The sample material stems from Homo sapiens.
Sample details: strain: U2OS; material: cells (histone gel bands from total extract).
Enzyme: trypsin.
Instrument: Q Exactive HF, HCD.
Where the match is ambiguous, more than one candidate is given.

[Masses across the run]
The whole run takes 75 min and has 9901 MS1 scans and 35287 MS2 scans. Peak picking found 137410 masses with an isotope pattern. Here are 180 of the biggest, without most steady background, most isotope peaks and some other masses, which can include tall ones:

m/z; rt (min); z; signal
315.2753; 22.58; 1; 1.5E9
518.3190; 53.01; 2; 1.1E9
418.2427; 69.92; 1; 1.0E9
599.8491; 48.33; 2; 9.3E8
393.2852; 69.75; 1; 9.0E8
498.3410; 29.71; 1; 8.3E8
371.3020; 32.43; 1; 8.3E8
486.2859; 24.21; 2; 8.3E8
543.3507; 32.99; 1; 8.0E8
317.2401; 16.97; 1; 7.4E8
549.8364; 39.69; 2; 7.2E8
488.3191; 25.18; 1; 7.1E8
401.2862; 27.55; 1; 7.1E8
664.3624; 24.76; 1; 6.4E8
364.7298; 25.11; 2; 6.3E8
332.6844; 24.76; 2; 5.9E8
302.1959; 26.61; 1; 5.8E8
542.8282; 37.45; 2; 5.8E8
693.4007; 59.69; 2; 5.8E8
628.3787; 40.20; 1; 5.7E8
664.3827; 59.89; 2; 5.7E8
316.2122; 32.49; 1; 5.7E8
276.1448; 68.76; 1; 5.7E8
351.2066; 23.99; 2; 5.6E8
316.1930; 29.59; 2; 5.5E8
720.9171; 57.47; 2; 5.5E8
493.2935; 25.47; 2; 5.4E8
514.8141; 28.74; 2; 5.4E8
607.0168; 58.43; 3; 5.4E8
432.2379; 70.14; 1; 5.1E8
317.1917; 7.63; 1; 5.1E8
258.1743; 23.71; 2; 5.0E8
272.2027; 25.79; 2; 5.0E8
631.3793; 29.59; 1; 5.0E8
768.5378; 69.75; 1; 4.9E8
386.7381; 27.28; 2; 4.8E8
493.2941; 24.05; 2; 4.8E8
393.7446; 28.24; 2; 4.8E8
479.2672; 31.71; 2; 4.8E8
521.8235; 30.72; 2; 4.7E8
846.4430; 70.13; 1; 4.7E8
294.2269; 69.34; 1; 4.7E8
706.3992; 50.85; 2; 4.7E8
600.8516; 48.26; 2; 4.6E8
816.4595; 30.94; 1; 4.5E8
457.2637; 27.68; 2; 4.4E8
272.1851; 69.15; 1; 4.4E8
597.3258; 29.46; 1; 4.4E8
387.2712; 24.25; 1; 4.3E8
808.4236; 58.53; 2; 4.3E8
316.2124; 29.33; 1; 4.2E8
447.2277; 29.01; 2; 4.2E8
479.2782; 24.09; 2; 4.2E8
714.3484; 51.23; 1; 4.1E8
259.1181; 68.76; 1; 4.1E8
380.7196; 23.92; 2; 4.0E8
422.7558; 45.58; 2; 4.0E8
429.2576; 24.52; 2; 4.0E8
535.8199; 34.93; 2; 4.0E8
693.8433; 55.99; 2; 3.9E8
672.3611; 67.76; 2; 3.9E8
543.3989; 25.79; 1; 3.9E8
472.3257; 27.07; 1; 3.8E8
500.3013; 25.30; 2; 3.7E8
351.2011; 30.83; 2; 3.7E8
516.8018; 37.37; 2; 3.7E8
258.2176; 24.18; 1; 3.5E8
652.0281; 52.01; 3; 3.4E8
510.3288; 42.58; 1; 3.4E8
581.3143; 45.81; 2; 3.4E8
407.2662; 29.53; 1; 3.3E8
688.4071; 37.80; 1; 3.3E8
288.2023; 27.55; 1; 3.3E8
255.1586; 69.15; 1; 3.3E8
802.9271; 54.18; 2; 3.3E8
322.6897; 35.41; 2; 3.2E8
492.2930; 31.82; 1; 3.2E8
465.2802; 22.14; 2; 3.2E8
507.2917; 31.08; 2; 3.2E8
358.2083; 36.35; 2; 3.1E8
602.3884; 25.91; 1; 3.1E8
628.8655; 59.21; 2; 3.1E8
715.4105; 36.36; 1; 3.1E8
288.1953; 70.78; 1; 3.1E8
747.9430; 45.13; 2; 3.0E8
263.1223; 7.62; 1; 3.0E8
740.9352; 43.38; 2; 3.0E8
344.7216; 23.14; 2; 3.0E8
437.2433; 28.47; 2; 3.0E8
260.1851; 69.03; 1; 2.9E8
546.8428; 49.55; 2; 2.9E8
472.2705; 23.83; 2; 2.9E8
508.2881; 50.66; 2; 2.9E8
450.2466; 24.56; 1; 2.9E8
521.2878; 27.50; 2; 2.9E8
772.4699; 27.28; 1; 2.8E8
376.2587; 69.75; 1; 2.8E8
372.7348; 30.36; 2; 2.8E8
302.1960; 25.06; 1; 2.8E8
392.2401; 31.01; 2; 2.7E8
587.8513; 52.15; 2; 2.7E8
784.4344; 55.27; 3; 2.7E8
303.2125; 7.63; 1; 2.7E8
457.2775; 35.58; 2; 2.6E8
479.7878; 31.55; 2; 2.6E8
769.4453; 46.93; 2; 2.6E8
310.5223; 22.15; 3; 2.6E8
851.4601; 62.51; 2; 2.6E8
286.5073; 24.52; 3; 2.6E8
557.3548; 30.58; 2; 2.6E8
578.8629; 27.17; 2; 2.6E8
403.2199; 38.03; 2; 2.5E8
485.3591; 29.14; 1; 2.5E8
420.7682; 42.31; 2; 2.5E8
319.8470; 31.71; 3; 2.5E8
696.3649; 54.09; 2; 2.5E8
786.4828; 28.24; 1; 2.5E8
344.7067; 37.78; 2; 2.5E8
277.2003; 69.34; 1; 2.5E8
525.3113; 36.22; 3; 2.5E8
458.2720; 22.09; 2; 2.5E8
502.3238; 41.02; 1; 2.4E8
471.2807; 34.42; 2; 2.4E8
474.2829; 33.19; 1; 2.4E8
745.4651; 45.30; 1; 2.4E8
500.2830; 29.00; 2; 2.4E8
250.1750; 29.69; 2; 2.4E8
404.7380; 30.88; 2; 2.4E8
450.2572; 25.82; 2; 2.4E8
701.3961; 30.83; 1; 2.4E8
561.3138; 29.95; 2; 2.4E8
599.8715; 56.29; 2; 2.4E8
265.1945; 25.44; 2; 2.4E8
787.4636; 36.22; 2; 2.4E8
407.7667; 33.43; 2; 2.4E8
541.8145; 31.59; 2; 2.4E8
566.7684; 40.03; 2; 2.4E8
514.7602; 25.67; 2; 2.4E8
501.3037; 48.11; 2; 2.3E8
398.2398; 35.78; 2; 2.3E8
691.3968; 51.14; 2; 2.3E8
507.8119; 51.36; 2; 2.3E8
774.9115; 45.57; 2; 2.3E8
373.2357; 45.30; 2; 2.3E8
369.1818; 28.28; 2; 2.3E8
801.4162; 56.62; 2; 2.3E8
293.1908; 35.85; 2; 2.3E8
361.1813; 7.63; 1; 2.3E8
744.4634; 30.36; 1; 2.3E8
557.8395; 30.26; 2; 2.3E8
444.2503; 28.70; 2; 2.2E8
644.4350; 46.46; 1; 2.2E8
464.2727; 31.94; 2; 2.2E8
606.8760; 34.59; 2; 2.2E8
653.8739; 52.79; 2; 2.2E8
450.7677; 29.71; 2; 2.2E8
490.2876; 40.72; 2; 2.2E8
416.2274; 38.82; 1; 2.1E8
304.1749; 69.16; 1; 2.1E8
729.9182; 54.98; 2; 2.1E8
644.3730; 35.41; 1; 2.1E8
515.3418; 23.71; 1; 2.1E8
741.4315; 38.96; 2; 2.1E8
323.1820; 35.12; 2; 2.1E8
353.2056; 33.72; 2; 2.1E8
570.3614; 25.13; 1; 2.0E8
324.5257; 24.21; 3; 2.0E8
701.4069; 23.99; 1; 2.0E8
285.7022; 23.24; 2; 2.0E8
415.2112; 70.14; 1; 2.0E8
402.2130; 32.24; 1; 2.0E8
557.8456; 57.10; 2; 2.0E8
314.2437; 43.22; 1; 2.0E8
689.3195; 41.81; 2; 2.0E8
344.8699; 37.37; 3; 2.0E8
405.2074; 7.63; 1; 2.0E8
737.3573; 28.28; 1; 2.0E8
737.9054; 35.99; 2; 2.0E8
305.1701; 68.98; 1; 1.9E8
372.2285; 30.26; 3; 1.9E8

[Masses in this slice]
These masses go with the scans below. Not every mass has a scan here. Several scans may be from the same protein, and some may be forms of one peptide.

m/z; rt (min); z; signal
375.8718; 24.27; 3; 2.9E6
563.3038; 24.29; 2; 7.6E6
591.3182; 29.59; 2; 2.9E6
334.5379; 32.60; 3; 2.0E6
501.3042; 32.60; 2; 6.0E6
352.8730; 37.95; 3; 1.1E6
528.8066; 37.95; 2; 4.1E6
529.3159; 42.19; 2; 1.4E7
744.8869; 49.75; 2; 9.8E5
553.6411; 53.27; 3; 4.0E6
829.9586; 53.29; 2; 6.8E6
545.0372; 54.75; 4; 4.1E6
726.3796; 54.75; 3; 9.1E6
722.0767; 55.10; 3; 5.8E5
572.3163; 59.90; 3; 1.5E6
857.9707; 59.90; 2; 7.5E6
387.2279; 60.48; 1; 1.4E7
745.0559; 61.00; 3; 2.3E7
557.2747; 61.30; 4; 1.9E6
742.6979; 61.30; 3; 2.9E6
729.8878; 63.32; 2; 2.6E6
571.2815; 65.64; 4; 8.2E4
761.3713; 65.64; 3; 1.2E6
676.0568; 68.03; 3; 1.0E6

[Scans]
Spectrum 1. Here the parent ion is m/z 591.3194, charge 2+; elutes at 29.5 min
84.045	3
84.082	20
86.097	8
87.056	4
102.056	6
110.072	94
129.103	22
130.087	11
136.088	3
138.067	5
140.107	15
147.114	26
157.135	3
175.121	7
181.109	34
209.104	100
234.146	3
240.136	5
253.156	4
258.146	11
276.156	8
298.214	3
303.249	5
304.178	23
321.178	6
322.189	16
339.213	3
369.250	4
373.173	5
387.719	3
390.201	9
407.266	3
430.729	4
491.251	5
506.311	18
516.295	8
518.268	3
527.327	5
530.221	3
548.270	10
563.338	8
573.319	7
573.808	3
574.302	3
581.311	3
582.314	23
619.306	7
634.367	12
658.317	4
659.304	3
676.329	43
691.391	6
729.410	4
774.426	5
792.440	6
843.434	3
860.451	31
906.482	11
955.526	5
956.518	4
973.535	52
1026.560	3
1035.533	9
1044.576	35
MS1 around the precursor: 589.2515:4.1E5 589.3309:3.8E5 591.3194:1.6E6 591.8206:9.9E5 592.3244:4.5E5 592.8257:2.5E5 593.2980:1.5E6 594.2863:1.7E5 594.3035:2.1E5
Peak identities: y1 +K 147.11 | y2 +E 276.16 | y3 +N 390.20 | y4 +T 491.25 | y5 +G 548.27 | y6 +A 619.31 | y7 +G 676.33 | y8 +K(+56.03) 860.45 | y8++ 430.73 | y9 +L 973.54 | y10 +A 1044.58 | b2 +HA 209.10 | b3 +L 322.19 | b4 +K(+56.03) 506.31 | b5 +G 563.34 | b6 +A 634.37 | b7 +G 691.39 | b8 +T 792.44 | b9 +N 906.48 | b10 +E 1035.53 | b10++ 518.27 | y1-H2O 129.10 | y1-NH3 130.09 | y2-H2O 258.15 | y3-NH3 373.17 | y7-H2O 658.32 | y7-NH3 659.30 | y9-H2O 955.53 | y9-NH3 956.52 | y10-H2O 1026.56 | b3-H2O 304.18 | b8-H2O 774.43 | b8-H2O++ 387.72 | a2 181.11 | prec-H2O++ 582.31 | int. LK(+56.03) 298.21 | int. ALK(+56.03) 369.25 | Imm-E-H2O 84.05 | Imm-K-NH3 84.08 | Imm-L/I 86.10 | Imm-N 87.06 | Imm-E 102.06 | Imm-H 110.07
Candidate peptides:
1. HALK(+56.03)GAGTNEK [0.90]
Source protein: Annexin A5 (ANXA5, P08758)

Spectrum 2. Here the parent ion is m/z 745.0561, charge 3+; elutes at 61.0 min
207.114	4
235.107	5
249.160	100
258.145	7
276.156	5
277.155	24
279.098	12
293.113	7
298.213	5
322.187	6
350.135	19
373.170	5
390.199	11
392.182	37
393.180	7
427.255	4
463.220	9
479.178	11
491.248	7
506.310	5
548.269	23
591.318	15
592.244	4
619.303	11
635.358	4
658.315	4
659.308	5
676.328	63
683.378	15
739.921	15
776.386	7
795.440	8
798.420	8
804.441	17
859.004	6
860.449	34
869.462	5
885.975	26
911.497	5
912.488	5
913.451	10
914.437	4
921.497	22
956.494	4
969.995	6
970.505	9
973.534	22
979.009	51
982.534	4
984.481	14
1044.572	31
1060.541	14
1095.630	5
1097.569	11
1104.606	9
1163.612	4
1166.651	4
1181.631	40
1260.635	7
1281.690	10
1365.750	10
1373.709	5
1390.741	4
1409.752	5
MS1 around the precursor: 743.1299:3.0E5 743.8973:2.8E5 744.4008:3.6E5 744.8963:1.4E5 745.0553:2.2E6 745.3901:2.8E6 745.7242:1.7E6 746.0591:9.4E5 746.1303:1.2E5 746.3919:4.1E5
Compared with scan 1, this peptide measures about 1051.52 Da heavier. The peaks in common include scan 1's y3, y4, y5, y6, y7, y8, y9 and y10. Moved by the same mass: that scan's b2 to 1260.64 (b10 here), b3 to 1373.71 (b11 here).
Peak identities: y2 +EK 276.16 | y3 +N 390.20 | y4 +T 491.25 | y5 +G 548.27 | y6 +A 619.30 | y7 +G 676.33 | y8 +K(+56.03) 860.45 | y9 +L 973.53 | y10 +A 1044.57 | y11 +H 1181.63 | y11++ 591.32 | y12 +K(+56.03) 1365.75 | y12++ 683.38 | y13++ +L 739.92 | y14++ +E 804.44 | y15++ +Y 885.98 | y16++ +A 921.50 | y17++ +D 979.01 | y18++ +Y 1060.54 | b2 +LY 277.16 | b3 +D 392.18 | b4 +A 463.22 | b10 1260.64 | b11 +L 1373.71 | y2-H2O 258.15 | y3-NH3 373.17 | y7-H2O 658.32 | y11-H2O 1163.61 | y14-H2O++ 795.44 | y16-H2O++ 912.49 | y17-H2O++ 970.00 | b17-H2O++ 970.51 | a2 249.16 | int. AY-CO 207.11 | int. AY 235.11 | int. YD 279.10 | int. YE 293.11 | int. LK(+56.03) 298.21 | int. K(+56.03)H 322.19 | int. YDA 350.14 | int. ELK(+56.03) 427.26 | int. DAYE 479.18 | int. LK(+56.03)HA 506.31
Candidate peptides:
1. LYDAYELK(+56.03)HALK(+56.03)GAGTNEK [0.90]
Source protein: Annexin A5 (ANXA5, P08758)

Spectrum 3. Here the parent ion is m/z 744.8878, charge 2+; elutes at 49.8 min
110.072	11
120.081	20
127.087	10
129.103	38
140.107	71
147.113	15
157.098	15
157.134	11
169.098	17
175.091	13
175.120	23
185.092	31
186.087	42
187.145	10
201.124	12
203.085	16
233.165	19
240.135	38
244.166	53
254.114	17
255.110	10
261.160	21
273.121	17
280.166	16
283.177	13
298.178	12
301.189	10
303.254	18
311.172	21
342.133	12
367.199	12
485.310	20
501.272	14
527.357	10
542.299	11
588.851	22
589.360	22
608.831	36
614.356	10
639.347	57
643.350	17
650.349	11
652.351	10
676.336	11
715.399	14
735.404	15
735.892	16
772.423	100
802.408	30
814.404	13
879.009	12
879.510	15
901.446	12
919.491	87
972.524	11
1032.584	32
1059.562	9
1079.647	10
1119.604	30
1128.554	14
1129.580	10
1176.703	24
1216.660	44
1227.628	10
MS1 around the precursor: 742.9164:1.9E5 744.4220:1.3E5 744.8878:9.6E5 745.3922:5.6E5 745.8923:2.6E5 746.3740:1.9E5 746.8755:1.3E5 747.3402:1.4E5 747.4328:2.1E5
Peak identities: y1 +K 147.11 | y2 +P 244.17 | y4 +GK(+56.03) 485.31 | y5 +E 614.36 | y6 +T 715.40 | y7 +G 772.42 | y8 +F 919.49 | y9 +L 1032.58 | y10 +S 1119.60 | y11 +P 1216.66 | y11++ 608.83 | y12++ +S 652.35 | b2 +AN 186.09 | b3 +S 273.12 | y1-H2O 129.10 | y12-H2O++ 643.35 | b3-H2O 255.11 | prec-H2O++ 735.89 | int. SP-CO 157.10 | int. SP 185.09 | int. SL 201.12 | int. LF-CO 233.17 | int. LF 261.16 | int. PSL-H2O 280.17 | int. PSL 298.18 | Imm-F 120.08
Candidate peptides:
1. ANSPSLFGTEGK(+56.03)PK [0.90]
Source protein: SH3 domain-containing kinase-binding protein 1 (SH3KBP1, Q96B97)

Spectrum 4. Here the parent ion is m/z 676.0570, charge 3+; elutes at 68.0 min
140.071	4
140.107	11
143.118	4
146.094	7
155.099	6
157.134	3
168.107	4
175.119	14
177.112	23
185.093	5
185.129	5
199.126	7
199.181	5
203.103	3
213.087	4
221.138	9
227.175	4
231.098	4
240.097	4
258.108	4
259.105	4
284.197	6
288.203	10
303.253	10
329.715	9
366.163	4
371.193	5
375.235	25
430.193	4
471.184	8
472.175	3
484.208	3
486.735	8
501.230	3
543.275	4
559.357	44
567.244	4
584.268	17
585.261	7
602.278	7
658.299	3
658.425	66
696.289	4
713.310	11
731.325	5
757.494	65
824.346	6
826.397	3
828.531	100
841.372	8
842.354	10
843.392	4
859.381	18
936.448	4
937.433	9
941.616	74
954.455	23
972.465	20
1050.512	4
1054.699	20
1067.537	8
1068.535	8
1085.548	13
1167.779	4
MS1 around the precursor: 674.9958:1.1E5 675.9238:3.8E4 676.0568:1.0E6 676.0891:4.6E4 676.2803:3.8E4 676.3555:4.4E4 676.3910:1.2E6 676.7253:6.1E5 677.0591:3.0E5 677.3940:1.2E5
Peak identities: y1 +R 175.12 | y2 +I 288.20 | y3 +S 375.24 | y4 +K(+56.03) 559.36 | y5 +V 658.43 | y5++ 329.72 | y6 +V 757.49 | y7 +A 828.53 | y8 +L 941.62 | y9 +L 1054.70 | y10 +L 1167.78 | b2 +ET 231.10 | b6 602.28 | b7 +E 731.33 | b8 +Q 859.38 | b9 +L 972.47 | b10 +L 1085.55 | b2-H2O 213.09 | b5-H2O 471.18 | b6-H2O 584.27 | b7-H2O 713.31 | b8-H2O 841.37 | b8-NH3 842.35 | b9-H2O 954.46 | b10-H2O 1067.54 | a2 203.10 | int. LA-CO 157.13 | int. LA 185.13 | int. LL-CO 199.18 | int. LL 227.18 | int. EQ-H2O 240.10 | int. EQ 258.11 | int. SGN 259.11 | int. VK(+56.03) 284.20 | int. LEQ 371.19 | b10-H2O isotope 1068.54
Candidate peptides:
1. ETSGNLEQLLLAVVK(+56.03)SIR [0.90]
Source protein: Annexin A5 (ANXA5, P08758)

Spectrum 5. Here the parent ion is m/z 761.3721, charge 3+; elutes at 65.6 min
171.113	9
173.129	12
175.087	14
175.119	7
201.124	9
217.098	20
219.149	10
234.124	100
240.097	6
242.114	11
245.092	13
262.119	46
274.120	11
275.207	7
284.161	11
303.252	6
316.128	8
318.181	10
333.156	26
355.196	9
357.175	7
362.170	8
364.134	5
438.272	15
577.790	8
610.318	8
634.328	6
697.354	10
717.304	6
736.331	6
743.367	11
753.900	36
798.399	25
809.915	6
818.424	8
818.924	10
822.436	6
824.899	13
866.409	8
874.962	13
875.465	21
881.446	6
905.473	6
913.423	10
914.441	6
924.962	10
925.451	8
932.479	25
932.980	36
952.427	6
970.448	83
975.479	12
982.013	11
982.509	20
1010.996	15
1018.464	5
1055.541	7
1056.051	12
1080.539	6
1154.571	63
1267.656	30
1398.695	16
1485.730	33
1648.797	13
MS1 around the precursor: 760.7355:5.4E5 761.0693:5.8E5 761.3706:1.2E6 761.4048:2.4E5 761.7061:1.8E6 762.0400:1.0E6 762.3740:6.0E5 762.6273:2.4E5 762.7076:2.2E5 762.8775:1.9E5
Peak identities: y2 +KK 275.21 | y3 +Y 438.27 | y5 +GD 610.32 | y6 +S 697.35 | y7 +T 798.40 | y8 +D 913.42 | y9 +G 970.45 | y10 +K(+56.03) 1154.57 | y10++ 577.79 | y11 +I 1267.66 | y12 +M 1398.70 | y13 +S 1485.73 | y13++ 743.37 | y14 +Y 1648.80 | y14++ 824.90 | y15++ +L 881.45 | y16++ +S 924.96 | y17++ +T 975.48 | y18++ +A 1011.00 | b2 +NF 262.12 | b3 +A 333.16 | b6 +TSL 634.33 | y9-H2O 952.43 | b2-NH3 245.09 | b3-NH3 316.13 | b8-H2O 866.41 | a2 234.12 | int. SL-CO 173.13 | int. SL 201.12 | int. K(+56.03)GD 357.18
Candidate peptides:
1. NFATSLYSMIK(+56.03)GDTSGDYKK [0.90]
Source protein: Annexin A5 (ANXA5, P08758)

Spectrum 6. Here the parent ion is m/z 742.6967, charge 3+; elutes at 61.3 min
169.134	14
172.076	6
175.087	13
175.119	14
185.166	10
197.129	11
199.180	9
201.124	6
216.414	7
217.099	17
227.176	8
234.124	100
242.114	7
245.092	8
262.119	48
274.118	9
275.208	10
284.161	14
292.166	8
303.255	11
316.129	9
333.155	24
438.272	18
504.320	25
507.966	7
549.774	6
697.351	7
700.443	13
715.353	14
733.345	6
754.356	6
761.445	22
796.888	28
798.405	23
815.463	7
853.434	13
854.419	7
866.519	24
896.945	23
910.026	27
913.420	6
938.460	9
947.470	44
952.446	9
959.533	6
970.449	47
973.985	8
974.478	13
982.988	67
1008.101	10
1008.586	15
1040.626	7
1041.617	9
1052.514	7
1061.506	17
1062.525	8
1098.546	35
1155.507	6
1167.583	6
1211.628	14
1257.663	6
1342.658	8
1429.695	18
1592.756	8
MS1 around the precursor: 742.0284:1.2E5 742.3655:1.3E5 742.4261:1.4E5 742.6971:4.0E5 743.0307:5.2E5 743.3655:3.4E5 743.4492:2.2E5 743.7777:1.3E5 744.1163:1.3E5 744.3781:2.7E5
Relative to scan 5, this peptide measures about 56.03 Da lighter. The peaks in common include scan 5's b2, b3, y2, y3, y6, y7, y8 and y9. Shifted by that mass, divided by the ion's charge: scan 5's y10 to 1098.55, y10++ to 549.77, y11 to 1211.63, y12 to 1342.66, y13 to 1429.70.
Peak identities: y2 +KK 275.21 | y3 +Y 438.27 | y6 +SGD 697.35 | y7 +T 798.41 | y8 +D 913.42 | y9 +G 970.45 | y10 +K 1098.55 | y10++ 549.77 | y11 +I 1211.63 | y12 +M 1342.66 | y13 +S 1429.70 | y13++ 715.35 | y14 +Y 1592.76 | y14++ 796.89 | y15++ +L 853.43 | y16++ +S 896.95 | y17++ +T 947.47 | y18++ +A 982.99 | b2 +NF 262.12 | b3 +A 333.16 | y9-H2O 952.45 | y17-H2O++ 938.46 | y18-H2O++ 973.99 | y18-NH3++ 974.48 | b2-NH3 245.09 | b3-NH3 316.13 | a2 234.12 | int. SL 201.12 | int. YK 292.17
Candidate peptides:
1. NFATSLYSMIKGDTSGDYKK [0.99]
Source protein: Annexin A5 (ANXA5, P08758)

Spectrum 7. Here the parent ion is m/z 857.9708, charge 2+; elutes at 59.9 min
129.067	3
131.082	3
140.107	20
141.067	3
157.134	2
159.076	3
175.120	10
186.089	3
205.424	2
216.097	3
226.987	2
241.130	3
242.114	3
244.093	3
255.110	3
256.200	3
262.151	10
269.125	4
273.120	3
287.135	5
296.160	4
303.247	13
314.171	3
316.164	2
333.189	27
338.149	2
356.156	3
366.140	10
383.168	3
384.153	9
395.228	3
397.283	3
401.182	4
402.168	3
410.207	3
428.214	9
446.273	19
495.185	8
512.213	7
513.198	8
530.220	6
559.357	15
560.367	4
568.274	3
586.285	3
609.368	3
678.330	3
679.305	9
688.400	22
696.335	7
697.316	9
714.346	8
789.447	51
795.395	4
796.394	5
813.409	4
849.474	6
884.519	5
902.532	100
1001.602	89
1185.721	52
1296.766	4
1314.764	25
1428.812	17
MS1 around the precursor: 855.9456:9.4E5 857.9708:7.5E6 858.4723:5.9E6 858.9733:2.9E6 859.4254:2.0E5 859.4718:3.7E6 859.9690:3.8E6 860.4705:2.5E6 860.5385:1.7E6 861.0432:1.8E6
Peak identities: y1 +R 175.12 | y2 +S 262.15 | y3 +A 333.19 | y4 +I 446.27 | y5 +I 559.36 | y6 +E 688.40 | y7 +T 789.45 | y8 +L 902.53 | y9 +V 1001.60 | y10 +K(+56.03) 1185.72 | y11 +E 1314.76 | y12 +N 1428.81 | b2 +GA 129.07 | b3 +G 186.09 | b4 +T 287.14 | b5 +N 401.18 | b6 +E 530.22 | b7 +K(+56.03) 714.35 | b8 +V 813.41 | y3-NH3 316.16 | y8-H2O 884.52 | y11-H2O 1296.77 | b4-H2O 269.13 | b5-H2O 383.17 | b5-NH3 384.15 | b6-H2O 512.21 | b6-NH3 513.20 | b7-H2O 696.34 | b7-NH3 697.32 | b8-H2O 795.40 | int. GT-CO 131.08 | int. GT-H2O 141.07 | int. GT 159.08 | int. TN 216.10 | int. NE 244.09 | int. GTN-H2O 255.11 | int. GTN 273.12 | int. EK(+56.03)-H2O 296.16 | int. EK(+56.03) 314.17 | int. K(+56.03)VL 397.28 | int. NEK(+56.03)-H2O 410.21 | int. NEK(+56.03) 428.21
Candidate peptides:
1. GAGTNEK(+56.03)VLTEIIASR [0.90]
Source protein: Annexin A5 (ANXA5, P08758)

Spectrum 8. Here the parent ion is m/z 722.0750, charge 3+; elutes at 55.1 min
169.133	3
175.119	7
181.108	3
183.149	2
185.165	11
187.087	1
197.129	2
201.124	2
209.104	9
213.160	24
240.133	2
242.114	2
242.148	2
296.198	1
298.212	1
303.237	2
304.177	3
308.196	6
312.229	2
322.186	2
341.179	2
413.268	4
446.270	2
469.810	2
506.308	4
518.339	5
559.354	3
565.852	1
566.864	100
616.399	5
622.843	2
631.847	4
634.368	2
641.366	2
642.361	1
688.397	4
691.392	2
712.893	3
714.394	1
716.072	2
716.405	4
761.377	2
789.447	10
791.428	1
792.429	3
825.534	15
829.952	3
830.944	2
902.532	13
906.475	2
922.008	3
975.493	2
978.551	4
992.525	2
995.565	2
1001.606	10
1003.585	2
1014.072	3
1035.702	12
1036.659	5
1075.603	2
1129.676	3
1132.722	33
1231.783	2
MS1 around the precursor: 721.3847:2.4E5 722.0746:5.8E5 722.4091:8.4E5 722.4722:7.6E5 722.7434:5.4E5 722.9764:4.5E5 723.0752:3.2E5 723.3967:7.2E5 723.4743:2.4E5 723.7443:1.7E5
Against scan 7, this peptide measures about 449.28 Da heavier. Recurring here: scan 7's y1, y4, y5, y6, y7, y8 and y9.
Peak identities: y1 +R 175.12 | y4 +IAS 446.27 | y5 +I 559.35 | y6 +E 688.40 | y7 +T 789.45 | y8 +L 902.53 | y9 +V 1001.61 | y10 +K 1129.68 | y16++ 829.95 | y17++ +K(+56.03) 922.01 | y18++ +L 978.55 | y19++ +A 1014.07 | b2 +HA 209.10 | b3 +L 322.19 | b4 +K(+56.03) 506.31 | b6 +GA 634.37 | b7 +G 691.39 | b8 +T 792.43 | b9 +N 906.48 | b12++ +EKV 631.85 | b19++ 995.57 | b3-H2O 304.18 | b12-H2O++ 622.84 | a2 181.11 | prec-H2O+++ 716.07 | prec-NH3+++ 716.41 | int. IIA 298.21
Candidate peptides:
1. HALK(+56.03)GAGTNEKVLTEIIASR [0.90]
Source protein: Annexin A5 (ANXA5, P08758)

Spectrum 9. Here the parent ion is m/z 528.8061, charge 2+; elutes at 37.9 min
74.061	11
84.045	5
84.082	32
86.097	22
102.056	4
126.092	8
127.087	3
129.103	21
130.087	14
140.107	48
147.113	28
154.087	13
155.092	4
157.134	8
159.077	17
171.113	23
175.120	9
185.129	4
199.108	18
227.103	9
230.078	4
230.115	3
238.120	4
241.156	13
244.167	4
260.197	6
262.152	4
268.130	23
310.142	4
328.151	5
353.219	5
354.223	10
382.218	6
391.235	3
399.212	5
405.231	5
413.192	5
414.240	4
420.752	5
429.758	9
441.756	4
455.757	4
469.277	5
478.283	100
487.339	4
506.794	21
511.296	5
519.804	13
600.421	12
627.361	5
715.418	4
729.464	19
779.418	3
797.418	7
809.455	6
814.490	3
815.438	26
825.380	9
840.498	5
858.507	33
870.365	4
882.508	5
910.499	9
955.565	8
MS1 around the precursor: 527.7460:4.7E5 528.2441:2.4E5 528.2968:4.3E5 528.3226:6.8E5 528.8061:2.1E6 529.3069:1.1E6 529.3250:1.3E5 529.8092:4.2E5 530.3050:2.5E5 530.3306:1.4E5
Peak identities: y1 +K 147.11 | y2 +I 260.20 | y4 +RA 487.34 | y5 +L 600.42 | y6 +E 729.46 | y7 +E 858.51 | y7++ 429.76 | y8 +P 955.57 | y8++ 478.28 | b2 +TP 199.11 | b3 +E 328.15 | b7 797.42 | b7++ 399.21 | b8 +I 910.50 | b8++ 455.76 | y1-H2O 129.10 | y1-NH3 130.09 | y7-H2O 840.50 | y7-H2O++ 420.75 | y8-H2O++ 469.28 | b3-H2O 310.14 | a1 74.06 | a2 171.11 | a8 882.51 | prec-H2O++ 519.80 | int. AI-CO 157.13 | int. AI 185.13 | int. PE 227.10 | Imm-E-H2O 84.05 | Imm-K-NH3 84.08 | Imm-L/I 86.10 | Imm-E 102.06
Candidate peptides:
1. TPEELRAIK [0.99]
Source protein: Annexin A5 (ANXA5, P08758)

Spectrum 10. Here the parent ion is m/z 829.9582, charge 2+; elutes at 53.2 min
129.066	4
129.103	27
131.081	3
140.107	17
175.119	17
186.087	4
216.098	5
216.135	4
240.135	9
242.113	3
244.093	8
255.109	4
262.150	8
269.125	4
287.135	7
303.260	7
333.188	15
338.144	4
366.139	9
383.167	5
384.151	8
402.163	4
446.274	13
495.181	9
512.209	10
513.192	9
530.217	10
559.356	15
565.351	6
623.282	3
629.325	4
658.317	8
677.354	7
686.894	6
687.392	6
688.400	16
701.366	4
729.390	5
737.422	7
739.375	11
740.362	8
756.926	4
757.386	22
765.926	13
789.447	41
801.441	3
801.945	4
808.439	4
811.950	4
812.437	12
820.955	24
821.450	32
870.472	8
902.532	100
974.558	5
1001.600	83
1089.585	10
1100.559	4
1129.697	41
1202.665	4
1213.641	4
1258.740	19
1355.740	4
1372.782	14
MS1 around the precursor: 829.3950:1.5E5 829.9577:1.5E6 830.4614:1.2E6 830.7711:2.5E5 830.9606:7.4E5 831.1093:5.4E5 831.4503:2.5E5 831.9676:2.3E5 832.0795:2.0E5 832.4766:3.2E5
Against scan 7, this peptide measures about 56.03 Da lighter. Shared peaks include that scan's y2, y3, y4, y5, y6, y7, y8 and y9. Moved by the same mass: that scan's b7 to 658.32, b8 to 757.39, y10 to 1129.70, y11 to 1258.74, y12 to 1372.78.
Peak identities: y1 +R 175.12 | y2 +S 262.15 | y3 +A 333.19 | y4 +I 446.27 | y5 +I 559.36 | y6 +E 688.40 | y7 +T 789.45 | y8 +L 902.53 | y9 +V 1001.60 | y10 +K 1129.70 | y10++ 565.35 | y11 +E 1258.74 | y12 +N 1372.78 | y12++ 686.89 | y13++ +T 737.42 | y14++ +G 765.93 | y15++ +A 801.44 | b2 +GA 129.07 | b3 +G 186.09 | b4 +T 287.14 | b6 +NE 530.22 | b7 +K 658.32 | b8 +V 757.39 | b9 +L 870.47 | b11 +TE 1100.56 | b12 +I 1213.64 | y14-H2O++ 756.93 | b4-H2O 269.13 | b5-H2O 383.17 | b5-NH3 384.15 | b6-H2O 512.21 | b6-NH3 513.19 | b8-H2O 739.38 | b8-NH3 740.36 | a8 729.39 | prec-H2O++ 820.96 | prec-NH3++ 821.45 | int. TN 216.10 | int. NE 244.09 | int. GTNE 402.16 | y12++ isotope 687.39 | y15++ isotope 801.95
Candidate peptides:
1. GAGTNEKVLTEIIASR [0.99]
Source protein: Annexin A5 (ANXA5, P08758)

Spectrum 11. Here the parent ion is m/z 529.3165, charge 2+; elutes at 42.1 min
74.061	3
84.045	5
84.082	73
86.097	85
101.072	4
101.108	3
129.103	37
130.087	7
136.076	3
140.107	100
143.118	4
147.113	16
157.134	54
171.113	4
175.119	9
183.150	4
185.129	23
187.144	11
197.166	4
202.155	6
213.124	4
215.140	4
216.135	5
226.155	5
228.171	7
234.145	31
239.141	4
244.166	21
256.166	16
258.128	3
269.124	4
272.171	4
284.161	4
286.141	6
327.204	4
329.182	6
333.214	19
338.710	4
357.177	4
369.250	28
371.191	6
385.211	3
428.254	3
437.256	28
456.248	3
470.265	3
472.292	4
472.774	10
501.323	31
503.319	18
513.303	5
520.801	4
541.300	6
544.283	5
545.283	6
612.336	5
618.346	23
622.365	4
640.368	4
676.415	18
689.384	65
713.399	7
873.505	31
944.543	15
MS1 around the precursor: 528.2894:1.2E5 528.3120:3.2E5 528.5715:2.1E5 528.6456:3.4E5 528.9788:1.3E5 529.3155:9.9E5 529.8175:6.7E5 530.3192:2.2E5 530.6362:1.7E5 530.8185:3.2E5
Peak identities: y1 +K 147.11 | y2 +S 234.15 | y3 +V 333.21 | y5 +GI 503.32 | y6 +D 618.35 | y7 +A 689.38 | y8 +K(+56.03) 873.51 | y8++ 437.26 | y9 +A 944.54 | y9++ 472.77 | b2 +LA 185.13 | b3 +K(+56.03) 369.25 | b6 +ADG 612.34 | y1-H2O 129.10 | y1-NH3 130.09 | y2-H2O 216.14 | y8-H2O++ 428.25 | a2 157.13 | prec-NH3++ 520.80 | int. GI-CO 143.12 | int. GI 171.11 | int. AK(+56.03)-CO 228.17 | int. AK(+56.03) 256.17 | int. DGI 286.14 | int. AK(+56.03)A 327.20 | int. ADGI 357.18 | int. K(+56.03)AD 371.19 | int. DGIV 385.21 | Imm-K-NH3 84.08 | Imm-L/I 86.10 | Imm-K 101.11
Candidate peptides:
1. LAK(+56.03)ADGIVSK [0.90]
Source protein: Small ribosomal subunit protein eS21 (RPS21, P63220)

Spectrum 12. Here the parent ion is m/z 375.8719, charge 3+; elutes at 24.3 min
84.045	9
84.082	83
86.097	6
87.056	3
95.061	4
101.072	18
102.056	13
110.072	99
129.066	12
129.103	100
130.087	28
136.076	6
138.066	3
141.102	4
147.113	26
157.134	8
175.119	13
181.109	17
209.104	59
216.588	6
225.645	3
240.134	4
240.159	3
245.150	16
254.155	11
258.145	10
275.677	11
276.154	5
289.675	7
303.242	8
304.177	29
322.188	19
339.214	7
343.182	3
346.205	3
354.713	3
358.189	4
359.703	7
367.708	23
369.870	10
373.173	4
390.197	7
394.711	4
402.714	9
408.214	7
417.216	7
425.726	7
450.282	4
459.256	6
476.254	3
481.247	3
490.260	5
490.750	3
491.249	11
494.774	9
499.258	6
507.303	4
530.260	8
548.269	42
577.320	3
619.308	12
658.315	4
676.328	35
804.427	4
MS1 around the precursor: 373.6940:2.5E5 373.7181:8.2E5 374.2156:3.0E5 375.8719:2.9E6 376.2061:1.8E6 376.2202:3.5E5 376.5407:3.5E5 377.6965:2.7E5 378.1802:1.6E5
Compared with scan 1, the neutral mass is about 56.03 Da lighter. Recurring here: scan 1's b3, y1, y2, y3, y4, y5, y6 and y7. Shifted by that mass, divided by the ion's charge: that scan's b4 to 450.28, b5 to 507.30, b10++ to 490.26, y8 to 804.43, y8++ to 402.71.
Peak identities: y1 +K 147.11 | y2 +E 276.15 | y3 +N 390.20 | y4 +T 491.25 | y5 +G 548.27 | y6 +A 619.31 | y7 +G 676.33 | y8 +K 804.43 | y8++ 402.71 | y9++ +L 459.26 | y10++ +A 494.77 | b2 +HA 209.10 | b3 +L 322.19 | b4 +K 450.28 | b4++ 225.65 | b5 +G 507.30 | b5++ 254.16 | b6++ +A 289.68 | b9++ +GTN 425.73 | b10++ +E 490.26 | y1-H2O 129.10 | y1-NH3 130.09 | y2-H2O 258.15 | y3-NH3 373.17 | y5-H2O 530.26 | y7-H2O 658.32 | b3-H2O 304.18 | b5-H2O++ 245.15 | b8-H2O++ 359.70 | b9-NH3++ 417.22 | b10-H2O++ 481.25 | a2 181.11 | prec-H2O+++ 369.87 | int. GA-CO 101.07 | int. GA 129.07 | Imm-E-H2O 84.05 | Imm-K-NH3 84.08 | Imm-L/I 86.10 | Imm-N 87.06 | Imm-E 102.06 | Imm-H 110.07
Candidate peptides:
1. HALKGAGTNEK [0.99]
Source protein: Annexin A5 (ANXA5, P08758)

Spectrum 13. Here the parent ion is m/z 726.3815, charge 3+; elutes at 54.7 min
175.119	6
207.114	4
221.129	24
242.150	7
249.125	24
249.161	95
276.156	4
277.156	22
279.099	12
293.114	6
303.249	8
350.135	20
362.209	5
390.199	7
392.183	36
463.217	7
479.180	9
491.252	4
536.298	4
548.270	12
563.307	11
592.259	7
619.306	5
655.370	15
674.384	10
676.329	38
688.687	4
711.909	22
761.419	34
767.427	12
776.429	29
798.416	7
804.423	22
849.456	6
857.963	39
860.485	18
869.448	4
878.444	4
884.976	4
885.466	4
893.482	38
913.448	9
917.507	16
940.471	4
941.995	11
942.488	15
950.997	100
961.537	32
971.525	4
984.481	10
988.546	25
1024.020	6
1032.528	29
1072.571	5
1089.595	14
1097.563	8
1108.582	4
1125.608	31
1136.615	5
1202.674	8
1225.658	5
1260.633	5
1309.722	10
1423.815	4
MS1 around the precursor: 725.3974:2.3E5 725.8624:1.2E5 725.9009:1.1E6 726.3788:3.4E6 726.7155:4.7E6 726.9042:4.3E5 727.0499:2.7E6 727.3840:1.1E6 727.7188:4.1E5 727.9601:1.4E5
Relative to scan 2, this peptide measures about 56.02 Da lighter. Recurring here: scan 2's b4, b10, y2, y3, y4, y5, y6 and y7. Shifted by that mass, divided by the ion's charge: scan 2's y8 to 804.42, y9 to 917.51, y10 to 988.55, y11 to 1125.61, y11++ to 563.31.
Peak identities: y2 +EK 276.16 | y3 +N 390.20 | y4 +T 491.25 | y5 +G 548.27 | y6 +A 619.31 | y7 +G 676.33 | y8 +K 804.42 | y9 +L 917.51 | y10 +A 988.55 | y11 +H 1125.61 | y11++ 563.31 | y12 +K(+56.03) 1309.72 | y12++ 655.37 | y13++ +L 711.91 | y14++ +E 776.43 | y15++ +Y 857.96 | y16++ +A 893.48 | y17++ +D 951.00 | y18++ +Y 1032.53 | y18+++ 688.69 | b2 +LY 277.16 | b3 +D 392.18 | b4 +A 463.22 | b10 1260.63 | y10-NH3 971.53 | y11-NH3 1108.58 | y14-H2O++ 767.43 | y15-NH3++ 849.46 | y16-NH3++ 884.98 | y17-H2O++ 942.00 | y18-NH3++ 1024.02 | b16-H2O++ 885.47 | b17-H2O++ 942.49 | a2 249.16 | int. YD 279.10 | int. YE 293.11 | int. YDA 350.14 | int. DAYE 479.18
Candidate peptides:
1. LYDAYELK(+56.03)HALKGAGTNEK [0.90]
Source protein: Annexin A5 (ANXA5, P08758)

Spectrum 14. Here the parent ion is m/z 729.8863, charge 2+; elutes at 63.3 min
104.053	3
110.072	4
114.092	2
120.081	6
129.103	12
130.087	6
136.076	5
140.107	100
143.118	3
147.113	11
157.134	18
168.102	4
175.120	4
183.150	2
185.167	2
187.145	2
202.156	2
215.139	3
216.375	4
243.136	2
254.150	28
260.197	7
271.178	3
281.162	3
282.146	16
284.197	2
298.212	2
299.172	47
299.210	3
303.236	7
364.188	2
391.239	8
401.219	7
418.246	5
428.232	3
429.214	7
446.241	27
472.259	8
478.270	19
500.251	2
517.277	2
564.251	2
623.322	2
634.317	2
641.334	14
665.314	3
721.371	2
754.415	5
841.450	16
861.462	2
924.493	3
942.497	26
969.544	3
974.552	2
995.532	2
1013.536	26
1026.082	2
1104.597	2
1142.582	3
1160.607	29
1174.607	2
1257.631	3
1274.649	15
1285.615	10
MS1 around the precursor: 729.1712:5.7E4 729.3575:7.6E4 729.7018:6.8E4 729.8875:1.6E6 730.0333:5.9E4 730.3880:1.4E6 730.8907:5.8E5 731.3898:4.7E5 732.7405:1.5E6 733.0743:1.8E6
Peak identities: y1 +K 147.11 | y2 +I 260.20 | y3 +M 391.24 | y4 +S 478.27 | y5 +Y 641.33 | y6 +L 754.42 | y7 +S 841.45 | y8 +T 942.50 | y9 +A 1013.54 | y10 +F 1160.61 | y11 +N 1274.65 | b2 +K(+56.03)N 299.17 | b3 +F 446.24 | b4 +A 517.28 | y1-H2O 129.10 | y1-NH3 130.09 | y5-H2O 623.32 | y8-H2O 924.49 | y9-H2O 995.53 | y11-NH3 1257.63 | b2-H2O 281.16 | b2-NH3 282.15 | b3-H2O 428.23 | b3-NH3 429.21 | b4-NH3 500.25 | a1 157.13 | a2 271.18 | a3 418.25 | prec-NH3++ 721.37 | int. SLY 364.19 | Imm-M 104.05 | Imm-F 120.08 | Imm-Y 136.08
Candidate peptides:
1. K(+56.03)NFATSLYSMIK [0.90]
Source protein: Annexin A5 (ANXA5, P08758)

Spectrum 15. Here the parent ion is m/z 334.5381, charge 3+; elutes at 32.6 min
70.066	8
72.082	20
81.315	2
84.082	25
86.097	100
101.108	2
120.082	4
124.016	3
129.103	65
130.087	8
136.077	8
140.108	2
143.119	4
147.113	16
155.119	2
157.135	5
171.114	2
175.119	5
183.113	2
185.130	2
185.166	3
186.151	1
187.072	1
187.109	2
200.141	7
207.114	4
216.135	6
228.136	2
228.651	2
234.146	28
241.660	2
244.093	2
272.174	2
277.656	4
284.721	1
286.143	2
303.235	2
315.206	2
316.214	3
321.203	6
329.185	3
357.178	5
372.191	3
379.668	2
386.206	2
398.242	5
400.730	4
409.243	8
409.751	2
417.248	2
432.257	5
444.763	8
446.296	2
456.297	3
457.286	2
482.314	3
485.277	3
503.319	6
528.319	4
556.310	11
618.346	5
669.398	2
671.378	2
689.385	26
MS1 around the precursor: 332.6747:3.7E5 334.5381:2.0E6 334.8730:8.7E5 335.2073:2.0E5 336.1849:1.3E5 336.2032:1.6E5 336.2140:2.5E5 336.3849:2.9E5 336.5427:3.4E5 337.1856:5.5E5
Relative to scan 11, the neutral mass is about 56.03 Da lighter. Shared peaks include scan 11's b2, y1, y2, y5, y6 and y7. Shifted by that mass, divided by the ion's charge: that scan's b6 to 556.31, y8++ to 409.24, y9++ to 444.76.
Peak identities: y1 +K 147.11 | y2 +S 234.15 | y4 +IV 446.30 | y5 +G 503.32 | y6 +D 618.35 | y7 +A 689.39 | y8++ +K 409.24 | y9++ +A 444.76 | b2 +LA 185.13 | b6 556.31 | b7 +I 669.40 | y1-H2O 129.10 | y1-NH3 130.09 | y2-H2O 216.14 | y3-H2O 315.21 | y7-H2O 671.38 | y8-NH3++ 400.73 | a2 157.14 | a6 528.32 | int. GI-CO 143.12 | int. GI 171.11 | int. AD 187.07 | int. VS 187.11 | int. AK 200.14 | int. ADG 244.09 | int. DGI 286.14 | int. ADGI 357.18 | int. KADG 372.19 | int. AKAD 386.21 | Imm-V 72.08 | Imm-K-NH3 84.08 | Imm-L/I 86.10 | Imm-K 101.11
Candidate peptides:
1. LAKADGIVSK [0.99]
Source protein: Small ribosomal subunit protein eS21 (RPS21, P63220)

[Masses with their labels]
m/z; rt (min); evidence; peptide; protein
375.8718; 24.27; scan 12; HALKGAGTNEK; ANXA5
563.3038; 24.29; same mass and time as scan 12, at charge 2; HALKGAGTNEK; ANXA5
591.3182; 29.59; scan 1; HALK(+56.03)GAGTNEK; ANXA5
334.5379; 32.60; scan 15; LAKADGIVSK; RPS21
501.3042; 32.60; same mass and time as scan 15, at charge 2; LAKADGIVSK; RPS21
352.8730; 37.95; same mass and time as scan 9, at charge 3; TPEELRAIK; ANXA5
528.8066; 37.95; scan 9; TPEELRAIK; ANXA5
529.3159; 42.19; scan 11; LAK(+56.03)ADGIVSK; RPS21
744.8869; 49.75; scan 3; ANSPSLFGTEGK(+56.03)PK; SH3KBP1
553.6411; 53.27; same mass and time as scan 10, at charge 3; GAGTNEKVLTEIIASR; ANXA5
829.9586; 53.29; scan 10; GAGTNEKVLTEIIASR; ANXA5
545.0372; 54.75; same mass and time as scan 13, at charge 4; LYDAYELK(+56.03)HALKGAGTNEK; ANXA5
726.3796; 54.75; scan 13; LYDAYELK(+56.03)HALKGAGTNEK; ANXA5
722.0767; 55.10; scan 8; HALK(+56.03)GAGTNEKVLTEIIASR; ANXA5
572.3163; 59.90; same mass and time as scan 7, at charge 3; GAGTNEK(+56.03)VLTEIIASR; ANXA5
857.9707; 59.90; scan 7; GAGTNEK(+56.03)VLTEIIASR; ANXA5
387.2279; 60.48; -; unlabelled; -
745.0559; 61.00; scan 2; LYDAYELK(+56.03)HALK(+56.03)GAGTNEK; ANXA5
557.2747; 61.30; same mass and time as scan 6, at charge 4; NFATSLYSMIKGDTSGDYKK; ANXA5
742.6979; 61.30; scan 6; NFATSLYSMIKGDTSGDYKK; ANXA5
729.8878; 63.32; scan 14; K(+56.03)NFATSLYSMIK; ANXA5
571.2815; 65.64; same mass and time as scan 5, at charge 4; NFATSLYSMIK(+56.03)GDTSGDYKK; ANXA5
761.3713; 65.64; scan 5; NFATSLYSMIK(+56.03)GDTSGDYKK; ANXA5
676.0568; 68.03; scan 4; ETSGNLEQLLLAVVK(+56.03)SIR; ANXA5

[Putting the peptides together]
- Scans 1, 2, 4, 5, 6, 7, 8, 9, 10, 12, 13 and 14: 8 peptides of Annexin A5 (ANXA5, P08758). These scans cover residues 90-126, 228-245 and 290-310 of its 320 residues.